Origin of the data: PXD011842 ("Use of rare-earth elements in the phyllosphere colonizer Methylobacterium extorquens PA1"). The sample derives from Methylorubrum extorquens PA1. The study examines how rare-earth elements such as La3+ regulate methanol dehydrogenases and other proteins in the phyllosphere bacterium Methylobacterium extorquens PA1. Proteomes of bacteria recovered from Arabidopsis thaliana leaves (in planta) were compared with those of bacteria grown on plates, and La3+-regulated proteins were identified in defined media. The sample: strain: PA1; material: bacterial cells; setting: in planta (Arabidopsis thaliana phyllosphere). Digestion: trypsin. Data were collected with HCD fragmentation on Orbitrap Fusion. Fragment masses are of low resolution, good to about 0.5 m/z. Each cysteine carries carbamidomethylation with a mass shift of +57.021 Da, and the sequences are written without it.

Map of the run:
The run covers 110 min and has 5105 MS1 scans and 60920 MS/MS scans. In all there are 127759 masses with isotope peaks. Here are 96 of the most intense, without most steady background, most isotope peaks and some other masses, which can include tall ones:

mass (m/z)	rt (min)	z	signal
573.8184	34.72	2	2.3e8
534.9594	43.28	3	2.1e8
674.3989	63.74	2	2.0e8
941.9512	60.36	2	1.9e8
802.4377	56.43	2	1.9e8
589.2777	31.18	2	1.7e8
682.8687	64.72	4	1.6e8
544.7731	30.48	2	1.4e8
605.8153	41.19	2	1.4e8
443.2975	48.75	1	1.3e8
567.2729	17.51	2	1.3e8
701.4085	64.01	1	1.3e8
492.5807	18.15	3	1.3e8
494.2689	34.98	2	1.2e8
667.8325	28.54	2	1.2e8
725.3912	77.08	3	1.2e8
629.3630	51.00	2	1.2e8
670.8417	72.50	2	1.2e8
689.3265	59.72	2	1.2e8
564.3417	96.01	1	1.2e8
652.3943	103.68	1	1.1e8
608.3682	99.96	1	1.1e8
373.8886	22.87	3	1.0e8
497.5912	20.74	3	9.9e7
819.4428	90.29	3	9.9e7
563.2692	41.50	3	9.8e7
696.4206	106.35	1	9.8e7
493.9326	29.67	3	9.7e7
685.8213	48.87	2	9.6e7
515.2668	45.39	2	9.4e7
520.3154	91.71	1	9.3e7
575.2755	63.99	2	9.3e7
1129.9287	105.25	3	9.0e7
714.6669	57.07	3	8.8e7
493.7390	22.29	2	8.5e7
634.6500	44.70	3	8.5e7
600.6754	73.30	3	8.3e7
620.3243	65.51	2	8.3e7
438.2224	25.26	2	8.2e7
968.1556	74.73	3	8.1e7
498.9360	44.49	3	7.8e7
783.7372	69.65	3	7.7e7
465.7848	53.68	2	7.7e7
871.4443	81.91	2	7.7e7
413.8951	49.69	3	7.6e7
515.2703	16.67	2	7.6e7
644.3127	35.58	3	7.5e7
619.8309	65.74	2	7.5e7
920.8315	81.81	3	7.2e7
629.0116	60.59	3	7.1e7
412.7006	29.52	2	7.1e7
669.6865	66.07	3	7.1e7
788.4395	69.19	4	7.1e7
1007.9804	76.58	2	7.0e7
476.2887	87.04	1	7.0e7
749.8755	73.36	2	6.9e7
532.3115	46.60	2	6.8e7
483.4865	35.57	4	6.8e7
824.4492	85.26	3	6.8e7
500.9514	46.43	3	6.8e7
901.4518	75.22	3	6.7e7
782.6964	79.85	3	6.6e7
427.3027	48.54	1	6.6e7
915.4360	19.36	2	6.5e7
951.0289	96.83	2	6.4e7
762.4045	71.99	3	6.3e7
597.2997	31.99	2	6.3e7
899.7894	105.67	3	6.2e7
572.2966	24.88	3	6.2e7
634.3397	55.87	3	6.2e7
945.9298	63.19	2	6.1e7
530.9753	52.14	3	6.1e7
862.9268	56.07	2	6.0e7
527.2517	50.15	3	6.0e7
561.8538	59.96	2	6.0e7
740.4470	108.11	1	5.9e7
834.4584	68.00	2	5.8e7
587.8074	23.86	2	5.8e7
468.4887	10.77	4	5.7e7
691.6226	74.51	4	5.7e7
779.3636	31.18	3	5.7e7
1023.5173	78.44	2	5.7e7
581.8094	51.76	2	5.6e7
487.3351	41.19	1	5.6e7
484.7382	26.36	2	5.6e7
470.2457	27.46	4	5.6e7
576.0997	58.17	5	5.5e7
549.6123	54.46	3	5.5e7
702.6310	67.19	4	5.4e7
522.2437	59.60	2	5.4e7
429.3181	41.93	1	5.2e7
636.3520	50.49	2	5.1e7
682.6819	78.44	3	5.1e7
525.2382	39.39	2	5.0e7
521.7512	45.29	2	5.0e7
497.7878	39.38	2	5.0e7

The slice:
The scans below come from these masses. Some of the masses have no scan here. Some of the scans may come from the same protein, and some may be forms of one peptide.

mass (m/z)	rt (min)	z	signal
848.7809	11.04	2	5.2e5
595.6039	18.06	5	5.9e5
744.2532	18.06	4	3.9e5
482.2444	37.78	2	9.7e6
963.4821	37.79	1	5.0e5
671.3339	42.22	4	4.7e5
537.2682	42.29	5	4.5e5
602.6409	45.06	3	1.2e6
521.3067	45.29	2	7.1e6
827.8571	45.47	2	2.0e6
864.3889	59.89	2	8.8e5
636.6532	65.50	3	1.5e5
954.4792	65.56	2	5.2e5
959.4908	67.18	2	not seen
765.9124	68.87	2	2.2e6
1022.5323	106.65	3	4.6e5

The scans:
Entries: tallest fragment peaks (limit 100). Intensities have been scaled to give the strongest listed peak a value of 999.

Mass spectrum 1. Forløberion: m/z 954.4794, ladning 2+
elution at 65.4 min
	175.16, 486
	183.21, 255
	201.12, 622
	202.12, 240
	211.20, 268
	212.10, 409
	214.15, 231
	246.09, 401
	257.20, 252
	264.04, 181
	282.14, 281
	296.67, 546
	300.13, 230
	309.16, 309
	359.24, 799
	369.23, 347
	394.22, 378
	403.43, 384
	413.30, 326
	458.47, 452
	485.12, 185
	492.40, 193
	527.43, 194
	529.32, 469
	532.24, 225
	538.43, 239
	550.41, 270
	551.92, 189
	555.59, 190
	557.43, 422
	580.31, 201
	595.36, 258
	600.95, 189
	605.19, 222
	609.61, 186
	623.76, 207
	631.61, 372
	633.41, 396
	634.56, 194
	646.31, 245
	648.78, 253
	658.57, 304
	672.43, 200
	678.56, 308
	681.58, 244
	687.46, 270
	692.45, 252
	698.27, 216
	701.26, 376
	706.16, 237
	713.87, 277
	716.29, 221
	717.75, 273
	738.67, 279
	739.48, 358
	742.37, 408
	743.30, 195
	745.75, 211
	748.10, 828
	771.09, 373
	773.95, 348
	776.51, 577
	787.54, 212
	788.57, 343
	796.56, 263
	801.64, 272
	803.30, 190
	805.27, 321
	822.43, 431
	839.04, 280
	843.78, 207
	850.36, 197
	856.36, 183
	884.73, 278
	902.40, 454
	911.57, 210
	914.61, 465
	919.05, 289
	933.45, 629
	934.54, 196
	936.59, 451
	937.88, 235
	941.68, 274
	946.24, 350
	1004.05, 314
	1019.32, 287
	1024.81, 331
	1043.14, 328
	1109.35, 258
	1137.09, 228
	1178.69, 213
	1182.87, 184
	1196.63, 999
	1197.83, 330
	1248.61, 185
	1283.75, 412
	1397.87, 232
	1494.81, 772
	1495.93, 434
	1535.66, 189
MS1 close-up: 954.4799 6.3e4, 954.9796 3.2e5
Proposed sequence: LSVNPNSPYYDEAVLAR
Estimated confidence: 0.99
Lower-ranked matches: none close
Peaks accounted for:
- 175.16: y1
- 183.21: b2-H2O
- 201.12: b2
- 246.09: y2
- 282.14: b3-H2O
- 300.13: b3
- 359.24: y3
- 458.47: y4
- 529.32: y5
- 550.41: y9++
- 658.57: y6
- 748.10: y13++
- 805.27: y14++
- 936.59: y8
- 1178.69: y10-H2O
- 1196.63: y10
- 1283.75: y11
- 1397.87: y12
- 1494.81: y13
- 1495.93: y13 iso1

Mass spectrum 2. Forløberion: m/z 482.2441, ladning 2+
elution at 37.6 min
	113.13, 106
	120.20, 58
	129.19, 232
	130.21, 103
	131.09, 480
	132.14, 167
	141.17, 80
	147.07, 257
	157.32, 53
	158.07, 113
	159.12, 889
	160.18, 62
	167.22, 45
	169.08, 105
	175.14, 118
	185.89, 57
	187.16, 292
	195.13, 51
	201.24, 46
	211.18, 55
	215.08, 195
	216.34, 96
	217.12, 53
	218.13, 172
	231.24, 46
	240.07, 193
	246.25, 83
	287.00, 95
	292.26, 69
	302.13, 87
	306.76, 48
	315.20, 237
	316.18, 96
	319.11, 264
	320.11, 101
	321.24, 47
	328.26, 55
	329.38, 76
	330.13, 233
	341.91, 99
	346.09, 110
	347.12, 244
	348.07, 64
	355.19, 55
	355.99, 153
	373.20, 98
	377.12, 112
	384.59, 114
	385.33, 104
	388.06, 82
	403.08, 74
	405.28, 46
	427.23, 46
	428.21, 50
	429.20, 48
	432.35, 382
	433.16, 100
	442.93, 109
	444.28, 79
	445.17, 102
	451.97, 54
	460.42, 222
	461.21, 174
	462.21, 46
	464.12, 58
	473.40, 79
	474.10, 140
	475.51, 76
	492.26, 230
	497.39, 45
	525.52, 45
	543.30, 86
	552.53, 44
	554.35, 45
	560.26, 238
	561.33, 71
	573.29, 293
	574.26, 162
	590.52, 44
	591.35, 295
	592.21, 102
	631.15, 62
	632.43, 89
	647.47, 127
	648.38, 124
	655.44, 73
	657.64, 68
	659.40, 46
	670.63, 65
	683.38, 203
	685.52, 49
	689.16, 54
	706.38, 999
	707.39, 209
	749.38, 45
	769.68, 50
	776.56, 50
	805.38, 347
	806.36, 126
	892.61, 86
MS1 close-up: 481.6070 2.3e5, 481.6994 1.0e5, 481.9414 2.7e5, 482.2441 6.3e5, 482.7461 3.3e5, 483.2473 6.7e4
Proposed sequence: ASVDVDMVK
Estimated confidence: 0.99
Lower-ranked matches: none close
Peaks accounted for:
- 131.09: a2
- 141.17: b2-H2O
- 147.07: y1
- 159.12: b2
- 240.07: b3-H2O
- 246.25: y2
- 355.19: b4-H2O
- 373.20: b4
- 377.12: y3
- 444.28: a5
- 492.26: y4
- 573.29: y5-H2O
- 591.35: y5
- 592.21: y5 iso1
- 706.38: y6
- 707.39: y6 iso1
- 805.38: y7
- 806.36: y7 iso1
- 892.61: y8

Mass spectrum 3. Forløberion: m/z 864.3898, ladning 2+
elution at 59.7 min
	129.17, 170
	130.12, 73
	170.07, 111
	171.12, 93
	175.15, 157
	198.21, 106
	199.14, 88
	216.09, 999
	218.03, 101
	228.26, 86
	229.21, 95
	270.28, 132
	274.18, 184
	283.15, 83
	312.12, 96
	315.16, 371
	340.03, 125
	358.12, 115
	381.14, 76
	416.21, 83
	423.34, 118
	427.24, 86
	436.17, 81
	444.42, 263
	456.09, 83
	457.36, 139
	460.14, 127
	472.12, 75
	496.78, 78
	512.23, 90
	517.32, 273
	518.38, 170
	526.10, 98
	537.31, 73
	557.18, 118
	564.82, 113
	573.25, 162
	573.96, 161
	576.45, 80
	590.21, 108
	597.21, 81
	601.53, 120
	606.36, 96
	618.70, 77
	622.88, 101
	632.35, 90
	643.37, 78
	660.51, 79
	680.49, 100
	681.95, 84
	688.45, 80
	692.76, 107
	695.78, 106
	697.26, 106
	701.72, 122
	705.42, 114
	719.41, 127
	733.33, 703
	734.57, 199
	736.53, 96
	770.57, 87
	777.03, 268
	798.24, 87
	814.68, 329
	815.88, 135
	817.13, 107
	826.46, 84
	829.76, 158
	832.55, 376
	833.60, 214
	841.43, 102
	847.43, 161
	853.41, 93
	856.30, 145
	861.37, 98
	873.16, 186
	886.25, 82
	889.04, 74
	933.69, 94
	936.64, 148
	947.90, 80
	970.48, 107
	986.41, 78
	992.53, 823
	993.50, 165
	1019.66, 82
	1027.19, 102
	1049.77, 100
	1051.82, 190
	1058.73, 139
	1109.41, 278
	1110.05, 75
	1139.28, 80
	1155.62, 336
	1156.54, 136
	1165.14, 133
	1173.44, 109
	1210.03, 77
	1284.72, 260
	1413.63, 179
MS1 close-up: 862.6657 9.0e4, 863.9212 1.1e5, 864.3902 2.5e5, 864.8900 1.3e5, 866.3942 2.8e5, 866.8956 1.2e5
Proposed sequence: TNVEEYCVSEGWVR
Estimated confidence: 0.99
Lower-ranked matches: none close
Peaks accounted for:
- 175.15: y1
- 198.21: b2-H2O
- 216.09: b2
- 274.18: y2
- 315.16: b3
- 416.21: a4
- 427.24: b4-NH3
- 460.14: y3
- 496.78: y8++
- 517.32: y4
- 573.25: b5
- 719.41: b6-NH3
- 733.33: y6
- 832.55: y7
- 833.60: y7 iso1
- 992.53: y8
- 993.50: y8 iso1
- 1155.62: y9
- 1156.54: y9 iso1
- 1284.72: y10
- 1413.63: y11

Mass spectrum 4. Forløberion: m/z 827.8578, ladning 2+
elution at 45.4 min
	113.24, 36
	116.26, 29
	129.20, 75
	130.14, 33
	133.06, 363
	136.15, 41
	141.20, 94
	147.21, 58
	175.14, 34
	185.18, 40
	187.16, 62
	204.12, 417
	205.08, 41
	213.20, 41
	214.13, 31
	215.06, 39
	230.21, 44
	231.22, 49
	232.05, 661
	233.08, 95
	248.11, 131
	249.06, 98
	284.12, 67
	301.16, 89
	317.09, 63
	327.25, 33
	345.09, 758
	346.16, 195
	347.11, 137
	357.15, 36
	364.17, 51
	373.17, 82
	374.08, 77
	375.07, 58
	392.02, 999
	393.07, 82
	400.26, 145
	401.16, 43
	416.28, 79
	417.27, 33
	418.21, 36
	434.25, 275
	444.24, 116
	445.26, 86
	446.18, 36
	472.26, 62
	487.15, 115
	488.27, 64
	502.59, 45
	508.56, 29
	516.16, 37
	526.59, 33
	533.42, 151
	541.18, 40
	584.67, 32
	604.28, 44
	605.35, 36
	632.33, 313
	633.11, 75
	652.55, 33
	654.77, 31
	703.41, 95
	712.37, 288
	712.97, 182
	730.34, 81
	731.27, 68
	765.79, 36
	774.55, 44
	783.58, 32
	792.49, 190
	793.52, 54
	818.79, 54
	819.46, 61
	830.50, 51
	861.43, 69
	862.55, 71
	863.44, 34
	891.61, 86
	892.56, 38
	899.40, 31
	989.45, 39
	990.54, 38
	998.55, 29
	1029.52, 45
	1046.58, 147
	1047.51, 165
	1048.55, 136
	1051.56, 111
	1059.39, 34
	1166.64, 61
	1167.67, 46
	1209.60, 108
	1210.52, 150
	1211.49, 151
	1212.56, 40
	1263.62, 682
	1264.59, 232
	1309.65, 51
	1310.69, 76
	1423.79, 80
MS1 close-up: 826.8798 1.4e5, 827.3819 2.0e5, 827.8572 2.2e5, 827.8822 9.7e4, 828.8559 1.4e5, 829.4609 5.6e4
Proposed sequence: CACPDCVCVVSVTK
Estimated confidence: 0.99
Lower-ranked matches: none close
Peaks accounted for:
- 133.06: a1
- 147.21: y1
- 204.12: a2
- 230.21: y2-H2O
- 232.05: b2
- 248.11: y2
- 364.17: a3
- 392.02: b3
- 393.07: b3 iso1
- 416.28: y4-H2O
- 434.25: y4
- 533.42: y5
- 604.28: b5
- 632.33: y6
- 703.41: y12-H2O++
- 712.37: y12++
- 792.49: y7
- 793.52: y7 iso1
- 891.61: y8
- 892.56: y8 iso1
- 1051.56: y9
- 1166.64: y10
- 1167.67: y10 iso1
- 1263.62: y11
- 1264.59: y11 iso1
- 1423.79: y12

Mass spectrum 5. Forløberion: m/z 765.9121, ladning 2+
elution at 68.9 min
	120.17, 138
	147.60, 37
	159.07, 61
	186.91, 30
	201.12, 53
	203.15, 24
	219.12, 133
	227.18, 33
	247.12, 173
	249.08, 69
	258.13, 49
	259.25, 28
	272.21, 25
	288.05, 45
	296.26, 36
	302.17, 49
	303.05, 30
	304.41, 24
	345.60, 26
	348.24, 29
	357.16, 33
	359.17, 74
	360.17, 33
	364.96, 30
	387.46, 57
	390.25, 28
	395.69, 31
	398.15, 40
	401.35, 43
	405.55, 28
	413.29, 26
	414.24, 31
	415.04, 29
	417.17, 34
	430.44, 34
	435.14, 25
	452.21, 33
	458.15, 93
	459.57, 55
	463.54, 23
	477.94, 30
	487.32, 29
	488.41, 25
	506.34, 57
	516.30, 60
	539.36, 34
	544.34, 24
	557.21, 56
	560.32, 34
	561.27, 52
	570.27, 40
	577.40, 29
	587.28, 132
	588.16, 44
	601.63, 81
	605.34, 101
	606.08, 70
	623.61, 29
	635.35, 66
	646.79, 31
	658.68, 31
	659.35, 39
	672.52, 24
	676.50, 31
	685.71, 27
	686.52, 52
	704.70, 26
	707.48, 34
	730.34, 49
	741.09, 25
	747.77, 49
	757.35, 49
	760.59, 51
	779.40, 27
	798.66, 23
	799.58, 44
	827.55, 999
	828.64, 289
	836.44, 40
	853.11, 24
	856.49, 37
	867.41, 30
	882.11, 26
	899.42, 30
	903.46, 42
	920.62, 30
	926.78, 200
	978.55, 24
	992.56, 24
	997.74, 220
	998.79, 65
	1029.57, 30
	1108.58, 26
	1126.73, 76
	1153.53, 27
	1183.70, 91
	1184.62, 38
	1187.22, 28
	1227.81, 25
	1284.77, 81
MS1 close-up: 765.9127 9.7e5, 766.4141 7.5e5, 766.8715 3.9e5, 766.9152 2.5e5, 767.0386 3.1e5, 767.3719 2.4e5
Proposed sequence: VFTGEAVPEAELLR
Estimated confidence: 0.99
Lower-ranked matches: none close
Peaks accounted for:
- 120.17: immonium F
- 219.12: a2
- 247.12: b2
- 348.24: b3
- 401.35: y3
- 506.34: a5
- 516.30: b5-H2O
- 577.40: a6
- 587.28: b6-H2O
- 588.16: b6-H2O iso1
- 601.63: y5
- 605.34: b6
- 686.52: b7-H2O
- 827.55: y7
- 828.64: y7 iso1
- 926.78: y8
- 997.74: y9
- 998.79: y9 iso1
- 1126.73: y10
- 1183.70: y11
- 1184.62: y11 iso1
- 1284.77: y12

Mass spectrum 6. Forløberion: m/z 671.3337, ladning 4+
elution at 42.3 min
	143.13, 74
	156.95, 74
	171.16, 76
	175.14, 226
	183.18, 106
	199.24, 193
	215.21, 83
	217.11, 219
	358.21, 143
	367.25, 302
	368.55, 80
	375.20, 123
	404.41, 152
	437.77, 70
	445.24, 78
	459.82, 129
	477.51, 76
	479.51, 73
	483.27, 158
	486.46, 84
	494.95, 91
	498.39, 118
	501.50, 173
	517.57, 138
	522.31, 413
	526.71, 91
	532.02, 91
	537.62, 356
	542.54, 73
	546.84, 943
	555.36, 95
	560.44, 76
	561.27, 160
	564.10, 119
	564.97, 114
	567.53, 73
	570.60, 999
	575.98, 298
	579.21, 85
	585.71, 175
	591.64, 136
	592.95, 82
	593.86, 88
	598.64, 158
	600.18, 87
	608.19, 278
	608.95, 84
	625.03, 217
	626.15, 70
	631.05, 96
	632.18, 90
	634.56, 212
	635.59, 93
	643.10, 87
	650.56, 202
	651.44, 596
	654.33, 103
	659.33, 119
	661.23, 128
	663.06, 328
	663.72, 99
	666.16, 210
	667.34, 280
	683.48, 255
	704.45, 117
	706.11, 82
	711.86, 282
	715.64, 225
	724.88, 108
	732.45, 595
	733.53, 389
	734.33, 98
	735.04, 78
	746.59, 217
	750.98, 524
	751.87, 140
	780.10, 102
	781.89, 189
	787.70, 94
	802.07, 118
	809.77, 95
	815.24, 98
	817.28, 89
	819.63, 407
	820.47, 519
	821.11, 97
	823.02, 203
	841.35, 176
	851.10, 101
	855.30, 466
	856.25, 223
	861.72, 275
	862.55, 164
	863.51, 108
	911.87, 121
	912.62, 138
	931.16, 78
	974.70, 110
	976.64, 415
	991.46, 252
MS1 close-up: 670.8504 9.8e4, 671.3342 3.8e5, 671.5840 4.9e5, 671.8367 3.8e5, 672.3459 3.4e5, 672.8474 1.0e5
Proposed sequence: TDETTRPTTREPDHAIEPIFAER
Estimated confidence: 0.99
Lower-ranked matches: none close
Peaks accounted for:
- 175.14: y1
- 217.11: b2
- 358.21: y3-NH3
- 375.20: y3
- 522.31: y4
- 546.84: b14+++
- 570.60: b15+++
- 704.45: b6
- 732.45: y6
- 750.98: b13++
- 819.63: b14++
- 855.30: b15++
- 974.70: y8

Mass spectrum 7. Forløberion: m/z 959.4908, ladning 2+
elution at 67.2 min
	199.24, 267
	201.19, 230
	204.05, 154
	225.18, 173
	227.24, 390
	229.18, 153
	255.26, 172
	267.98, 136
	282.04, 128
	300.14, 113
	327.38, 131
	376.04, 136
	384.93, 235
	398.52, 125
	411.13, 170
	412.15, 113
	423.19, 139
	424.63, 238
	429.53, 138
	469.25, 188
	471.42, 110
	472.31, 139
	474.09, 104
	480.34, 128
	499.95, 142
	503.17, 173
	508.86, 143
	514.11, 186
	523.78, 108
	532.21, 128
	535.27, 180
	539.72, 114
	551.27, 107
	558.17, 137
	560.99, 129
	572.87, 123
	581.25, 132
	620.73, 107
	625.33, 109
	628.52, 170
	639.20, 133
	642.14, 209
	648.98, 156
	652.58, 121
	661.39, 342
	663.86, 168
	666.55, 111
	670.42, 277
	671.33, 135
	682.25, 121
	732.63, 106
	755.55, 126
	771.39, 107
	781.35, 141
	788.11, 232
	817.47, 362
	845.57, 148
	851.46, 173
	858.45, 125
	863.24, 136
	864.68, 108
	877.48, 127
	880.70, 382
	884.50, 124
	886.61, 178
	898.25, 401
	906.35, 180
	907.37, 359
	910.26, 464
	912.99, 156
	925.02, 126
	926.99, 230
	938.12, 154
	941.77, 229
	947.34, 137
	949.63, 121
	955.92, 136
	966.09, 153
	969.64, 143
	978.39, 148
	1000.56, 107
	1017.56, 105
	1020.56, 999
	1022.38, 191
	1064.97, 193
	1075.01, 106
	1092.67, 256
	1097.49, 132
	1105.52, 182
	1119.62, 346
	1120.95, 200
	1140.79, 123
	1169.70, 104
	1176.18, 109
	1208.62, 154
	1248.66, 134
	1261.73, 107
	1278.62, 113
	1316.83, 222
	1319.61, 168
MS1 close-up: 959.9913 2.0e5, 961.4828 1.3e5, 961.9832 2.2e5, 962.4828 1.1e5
Proposed sequence: LLVESGAEVPYVGTACPR
Estimated confidence: 0.90
Lower-ranked matches: none close
Peaks accounted for:
- 199.24: a2
- 227.24: b2
- 503.17: y4
- 661.39: y6
- 670.42: b7
- 671.33: b7 iso1
- 732.63: y14++
- 1020.56: y9
- 1119.62: y10
- 1248.66: y11
- 1319.61: y12

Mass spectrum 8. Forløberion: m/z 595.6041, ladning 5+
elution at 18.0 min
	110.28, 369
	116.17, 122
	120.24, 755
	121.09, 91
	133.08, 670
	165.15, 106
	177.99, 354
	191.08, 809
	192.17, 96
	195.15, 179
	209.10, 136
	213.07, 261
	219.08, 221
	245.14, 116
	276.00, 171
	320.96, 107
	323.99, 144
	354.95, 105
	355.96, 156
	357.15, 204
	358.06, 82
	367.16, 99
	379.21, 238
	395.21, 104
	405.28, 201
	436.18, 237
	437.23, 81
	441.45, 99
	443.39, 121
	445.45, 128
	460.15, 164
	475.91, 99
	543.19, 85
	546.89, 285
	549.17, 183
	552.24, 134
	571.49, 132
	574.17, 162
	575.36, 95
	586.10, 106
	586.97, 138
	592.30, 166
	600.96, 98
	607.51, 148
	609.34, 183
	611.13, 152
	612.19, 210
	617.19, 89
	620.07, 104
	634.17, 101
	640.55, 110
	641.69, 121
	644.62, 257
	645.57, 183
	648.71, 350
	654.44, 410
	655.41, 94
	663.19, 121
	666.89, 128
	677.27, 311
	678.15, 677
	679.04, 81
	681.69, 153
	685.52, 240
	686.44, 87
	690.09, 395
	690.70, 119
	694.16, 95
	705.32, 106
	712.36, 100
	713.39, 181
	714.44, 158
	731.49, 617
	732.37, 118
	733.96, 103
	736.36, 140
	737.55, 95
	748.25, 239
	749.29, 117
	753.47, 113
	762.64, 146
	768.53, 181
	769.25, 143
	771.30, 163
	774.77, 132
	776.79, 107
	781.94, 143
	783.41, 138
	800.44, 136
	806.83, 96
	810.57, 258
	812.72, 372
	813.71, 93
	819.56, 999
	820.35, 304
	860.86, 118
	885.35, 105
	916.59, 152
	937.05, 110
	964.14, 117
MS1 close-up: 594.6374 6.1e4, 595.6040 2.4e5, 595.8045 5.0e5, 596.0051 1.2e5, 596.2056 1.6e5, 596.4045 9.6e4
Proposed sequence: AFCCDECAEGHPDHAGCDHAGCSCHG
Estimated confidence: 0.99
Lower-ranked matches: none close
Peaks accounted for:
- 120.24: immonium F
- 191.08: a2
- 195.15: y2-H2O
- 213.07: y2
- 219.08: b2
- 379.21: b3
- 460.15: y4
- 654.44: y18+++
- 677.27: y6
- 678.15: y19+++
- 713.39: y13++
- 731.49: y20+++
- 748.25: y7
- 749.29: y7 iso1
- 812.72: y22+++
- 819.56: y15++
- 885.35: y8
- 916.59: y17++

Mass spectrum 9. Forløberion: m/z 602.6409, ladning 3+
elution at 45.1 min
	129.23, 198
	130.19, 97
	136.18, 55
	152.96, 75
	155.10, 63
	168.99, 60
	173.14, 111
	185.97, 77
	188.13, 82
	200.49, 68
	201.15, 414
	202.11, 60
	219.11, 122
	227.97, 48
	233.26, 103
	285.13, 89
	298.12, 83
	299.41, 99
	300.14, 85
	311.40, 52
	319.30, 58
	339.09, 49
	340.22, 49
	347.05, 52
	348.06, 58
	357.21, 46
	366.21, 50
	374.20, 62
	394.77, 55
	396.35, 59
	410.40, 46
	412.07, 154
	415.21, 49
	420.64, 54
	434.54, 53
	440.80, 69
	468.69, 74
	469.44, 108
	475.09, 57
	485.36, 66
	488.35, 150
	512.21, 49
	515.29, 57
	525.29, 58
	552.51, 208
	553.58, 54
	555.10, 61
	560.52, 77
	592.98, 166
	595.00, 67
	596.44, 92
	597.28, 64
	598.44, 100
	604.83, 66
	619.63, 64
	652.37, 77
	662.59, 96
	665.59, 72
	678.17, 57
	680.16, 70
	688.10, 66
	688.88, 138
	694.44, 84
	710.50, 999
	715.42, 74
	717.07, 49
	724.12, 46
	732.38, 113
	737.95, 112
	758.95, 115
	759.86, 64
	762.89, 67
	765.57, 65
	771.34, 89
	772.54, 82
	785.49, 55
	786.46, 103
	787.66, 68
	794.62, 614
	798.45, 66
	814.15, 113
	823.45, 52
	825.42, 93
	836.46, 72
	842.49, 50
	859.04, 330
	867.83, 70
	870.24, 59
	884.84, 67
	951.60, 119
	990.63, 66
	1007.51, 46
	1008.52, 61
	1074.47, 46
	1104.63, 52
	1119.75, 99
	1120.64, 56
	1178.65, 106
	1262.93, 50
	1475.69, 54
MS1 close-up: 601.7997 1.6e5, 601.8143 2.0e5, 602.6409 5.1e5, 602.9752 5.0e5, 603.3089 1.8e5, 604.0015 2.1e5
Proposed sequence: LKGAVEPYFREEPAEA
Estimated confidence: 0.99
Lower-ranked matches: none close
Peaks accounted for:
- 136.18: immonium Y
- 201.15: y2-H2O
- 219.11: y2
- 299.41: b3
- 300.14: b6++
- 469.44: b5
- 475.09: y8++
- 598.44: b6
- 604.83: y10++
- 710.50: b12++
- 758.95: b13++
- 794.62: b14++
- 859.04: b15++

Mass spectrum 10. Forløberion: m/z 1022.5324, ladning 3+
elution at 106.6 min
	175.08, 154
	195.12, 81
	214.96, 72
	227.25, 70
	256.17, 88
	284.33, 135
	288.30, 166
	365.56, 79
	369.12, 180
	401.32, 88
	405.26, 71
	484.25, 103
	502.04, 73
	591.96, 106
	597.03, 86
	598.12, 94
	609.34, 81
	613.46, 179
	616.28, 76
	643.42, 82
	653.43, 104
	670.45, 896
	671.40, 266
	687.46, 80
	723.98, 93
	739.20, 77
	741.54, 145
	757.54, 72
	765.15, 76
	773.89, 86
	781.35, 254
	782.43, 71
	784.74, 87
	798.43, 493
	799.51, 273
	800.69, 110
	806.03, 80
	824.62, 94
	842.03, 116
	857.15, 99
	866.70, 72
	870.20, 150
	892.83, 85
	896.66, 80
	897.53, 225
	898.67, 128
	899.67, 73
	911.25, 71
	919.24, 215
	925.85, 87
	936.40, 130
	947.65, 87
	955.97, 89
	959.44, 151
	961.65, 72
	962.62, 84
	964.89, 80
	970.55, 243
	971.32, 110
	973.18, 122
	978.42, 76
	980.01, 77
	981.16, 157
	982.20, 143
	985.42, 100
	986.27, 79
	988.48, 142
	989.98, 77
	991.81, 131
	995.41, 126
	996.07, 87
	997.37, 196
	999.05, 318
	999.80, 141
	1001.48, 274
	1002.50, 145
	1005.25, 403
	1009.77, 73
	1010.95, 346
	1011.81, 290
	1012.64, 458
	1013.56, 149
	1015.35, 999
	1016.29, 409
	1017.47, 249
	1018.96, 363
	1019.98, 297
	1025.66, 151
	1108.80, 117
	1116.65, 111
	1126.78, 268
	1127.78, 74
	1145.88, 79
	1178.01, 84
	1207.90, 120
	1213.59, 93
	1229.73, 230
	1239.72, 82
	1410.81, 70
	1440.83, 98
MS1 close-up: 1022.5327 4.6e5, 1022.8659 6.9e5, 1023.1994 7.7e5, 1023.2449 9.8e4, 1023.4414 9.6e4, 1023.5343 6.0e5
Proposed sequence: IDGPVDPEKFMPWISNLTQVQGPDILR
Estimated confidence: 0.99
Lower-ranked matches: none close
Peaks accounted for:
- 175.08: y1
- 288.30: y2
- 401.32: y3
- 613.46: y5
- 653.43: y6-NH3
- 670.45: y6
- 671.40: y6 iso1
- 798.43: y7
- 799.51: y7 iso1
- 857.15: b15++
- 897.53: y8
- 898.67: y8 iso1
- 919.24: y16++
- 961.65: b17-H2O++
- 970.55: b17++
- 1025.66: y9
- 1126.78: y10
- 1127.78: y10 iso1
- 1229.73: b11
- 1239.72: y11
- 1440.83: y13

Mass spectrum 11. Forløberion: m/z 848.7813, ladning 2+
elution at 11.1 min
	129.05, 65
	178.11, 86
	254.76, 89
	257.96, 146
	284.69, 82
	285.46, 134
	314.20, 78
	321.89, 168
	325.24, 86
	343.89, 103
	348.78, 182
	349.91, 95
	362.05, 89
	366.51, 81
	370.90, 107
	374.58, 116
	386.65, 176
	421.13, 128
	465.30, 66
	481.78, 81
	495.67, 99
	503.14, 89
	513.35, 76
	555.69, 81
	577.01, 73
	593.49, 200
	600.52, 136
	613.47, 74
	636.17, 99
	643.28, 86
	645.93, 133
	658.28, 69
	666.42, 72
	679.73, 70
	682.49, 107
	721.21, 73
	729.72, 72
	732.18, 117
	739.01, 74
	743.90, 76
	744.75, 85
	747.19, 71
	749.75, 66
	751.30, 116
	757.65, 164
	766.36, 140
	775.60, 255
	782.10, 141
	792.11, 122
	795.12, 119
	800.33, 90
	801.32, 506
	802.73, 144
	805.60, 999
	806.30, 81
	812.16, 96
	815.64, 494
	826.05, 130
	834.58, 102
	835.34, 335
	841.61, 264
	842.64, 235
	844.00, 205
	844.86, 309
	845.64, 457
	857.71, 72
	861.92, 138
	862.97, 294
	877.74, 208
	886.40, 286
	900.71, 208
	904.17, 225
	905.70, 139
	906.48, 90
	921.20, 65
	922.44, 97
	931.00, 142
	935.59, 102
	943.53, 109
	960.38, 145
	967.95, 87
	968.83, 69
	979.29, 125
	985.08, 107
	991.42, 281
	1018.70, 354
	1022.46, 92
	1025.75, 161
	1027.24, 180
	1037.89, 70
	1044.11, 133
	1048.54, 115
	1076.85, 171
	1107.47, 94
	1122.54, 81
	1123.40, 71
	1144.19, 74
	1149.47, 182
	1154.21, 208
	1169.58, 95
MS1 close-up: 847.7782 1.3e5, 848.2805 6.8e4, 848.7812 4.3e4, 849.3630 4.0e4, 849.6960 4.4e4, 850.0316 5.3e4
Proposed sequence: no peptide assigned

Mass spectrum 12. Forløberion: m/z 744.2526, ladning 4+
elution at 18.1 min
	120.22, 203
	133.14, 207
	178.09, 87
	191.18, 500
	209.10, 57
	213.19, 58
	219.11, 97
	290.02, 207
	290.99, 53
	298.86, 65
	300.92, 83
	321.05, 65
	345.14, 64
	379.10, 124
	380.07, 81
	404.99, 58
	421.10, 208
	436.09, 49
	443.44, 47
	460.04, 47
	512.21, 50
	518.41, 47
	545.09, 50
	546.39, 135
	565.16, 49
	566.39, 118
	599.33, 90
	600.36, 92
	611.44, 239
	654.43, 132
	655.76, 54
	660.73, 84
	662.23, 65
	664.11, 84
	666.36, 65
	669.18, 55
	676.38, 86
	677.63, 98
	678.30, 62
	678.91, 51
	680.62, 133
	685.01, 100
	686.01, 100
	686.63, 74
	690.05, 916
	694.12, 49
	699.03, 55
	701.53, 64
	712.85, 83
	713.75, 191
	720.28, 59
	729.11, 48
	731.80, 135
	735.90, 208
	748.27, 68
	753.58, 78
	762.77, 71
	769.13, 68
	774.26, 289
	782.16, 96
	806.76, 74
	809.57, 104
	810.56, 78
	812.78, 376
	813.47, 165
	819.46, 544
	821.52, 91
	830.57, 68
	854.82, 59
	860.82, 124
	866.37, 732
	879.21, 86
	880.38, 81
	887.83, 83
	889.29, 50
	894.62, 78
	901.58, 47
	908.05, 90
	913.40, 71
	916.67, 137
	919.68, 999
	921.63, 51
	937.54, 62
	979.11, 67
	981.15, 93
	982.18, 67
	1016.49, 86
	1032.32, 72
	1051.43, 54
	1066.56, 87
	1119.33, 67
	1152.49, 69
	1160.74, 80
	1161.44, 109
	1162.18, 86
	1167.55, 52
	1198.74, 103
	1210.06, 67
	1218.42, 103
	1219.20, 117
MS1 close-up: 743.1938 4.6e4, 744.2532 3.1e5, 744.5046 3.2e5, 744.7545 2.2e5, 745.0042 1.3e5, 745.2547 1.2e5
Same neutral mass as scan 8, in a different charge state and at about the same time. The peaks in common include scan 8's b2, b3, y2, y4, y7, y15++, y17++ and y22+++.
Proposed sequence: AFCCDECAEGHPDHAGCDHAGCSCHG
Estimated confidence: 0.99
Lower-ranked matches: none close
Peaks accounted for:
- 120.22: immonium F
- 191.18: a2
- 213.19: y2
- 219.11: b2
- 379.10: b3
- 460.04: y4
- 611.44: y17+++
- 654.43: y18+++ or b5
- 748.27: y7
- 812.78: y22+++
- 819.46: y15++
- 866.37: y23+++
- 887.83: y16++
- 908.05: b16++
- 916.67: y17++
- 919.68: y24+++
- 981.15: y18++
- 1016.49: y19++
- 1218.42: y22++

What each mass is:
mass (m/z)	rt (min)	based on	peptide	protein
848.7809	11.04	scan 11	unknown	-
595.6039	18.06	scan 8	AFCCDECAEGHPDHAGCDHAGCSCHG	Metallothionein (A0A1S1P269)
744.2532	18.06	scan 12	AFCCDECAEGHPDHAGCDHAGCSCHG	Metallothionein (A0A1S1P269)
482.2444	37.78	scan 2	ASVDVDMVK	Metallothionein (A0A1S1P269)
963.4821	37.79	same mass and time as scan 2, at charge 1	ASVDVDMVK	Metallothionein (A0A1S1P269)
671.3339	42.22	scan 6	TDETTRPTTREPDHAIEPIFAER	Nitroreductase family protein (A0AAX3WDR6)
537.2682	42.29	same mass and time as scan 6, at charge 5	TDETTRPTTREPDHAIEPIFAER	Nitroreductase family protein (A0AAX3WDR6)
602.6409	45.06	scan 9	LKGAVEPYFREEPAEA	DUF3297 family protein (A0A1S1P7L2)
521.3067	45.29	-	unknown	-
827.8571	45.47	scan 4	CACPDCVCVVSVTK	Metallothionein (A0A1S1P269)
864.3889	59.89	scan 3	TNVEEYCVSEGWVR	DUF3297 family protein (A0A1S1P7L2)
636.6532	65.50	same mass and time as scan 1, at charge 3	LSVNPNSPYYDEAVLAR	DUF3297 family protein (A0A1S1P7L2)
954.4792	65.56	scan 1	LSVNPNSPYYDEAVLAR	DUF3297 family protein (A0A1S1P7L2)
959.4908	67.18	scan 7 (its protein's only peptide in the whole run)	LLVESGAEVPYVGTACPR	bchY (rests on one peptide)
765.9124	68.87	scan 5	VFTGEAVPEAELLR	Nitroreductase family protein (A0AAX3WDR6)
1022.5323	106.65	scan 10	IDGPVDPEKFMPWISNLTQVQGPDILR	GTP-binding protein (A0AAX3WMY4)

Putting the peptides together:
- Scans 1, 3 and 9: 3 peptides of DUF3297 family protein (BK022_07320, A0A1S1P7L2, Methylorubrum extorquens). These scans cover residues 9-25, 37-50 and 68-83 of its 83 residues.
- Scans 2, 4, 8 and 12: 3 peptides of Metallothionein (BK022_24655, A0A1S1P269, Methylorubrum extorquens). These scans cover residues 2-24 and 32-57 of its 57 residues.
- Scans 5 and 6: 2 peptides of Nitroreductase family protein (KEC54_25515, A0AAX3WDR6, Methylorubrum extorquens). These scans cover residues 2-24 and 29-42 of its 203 residues.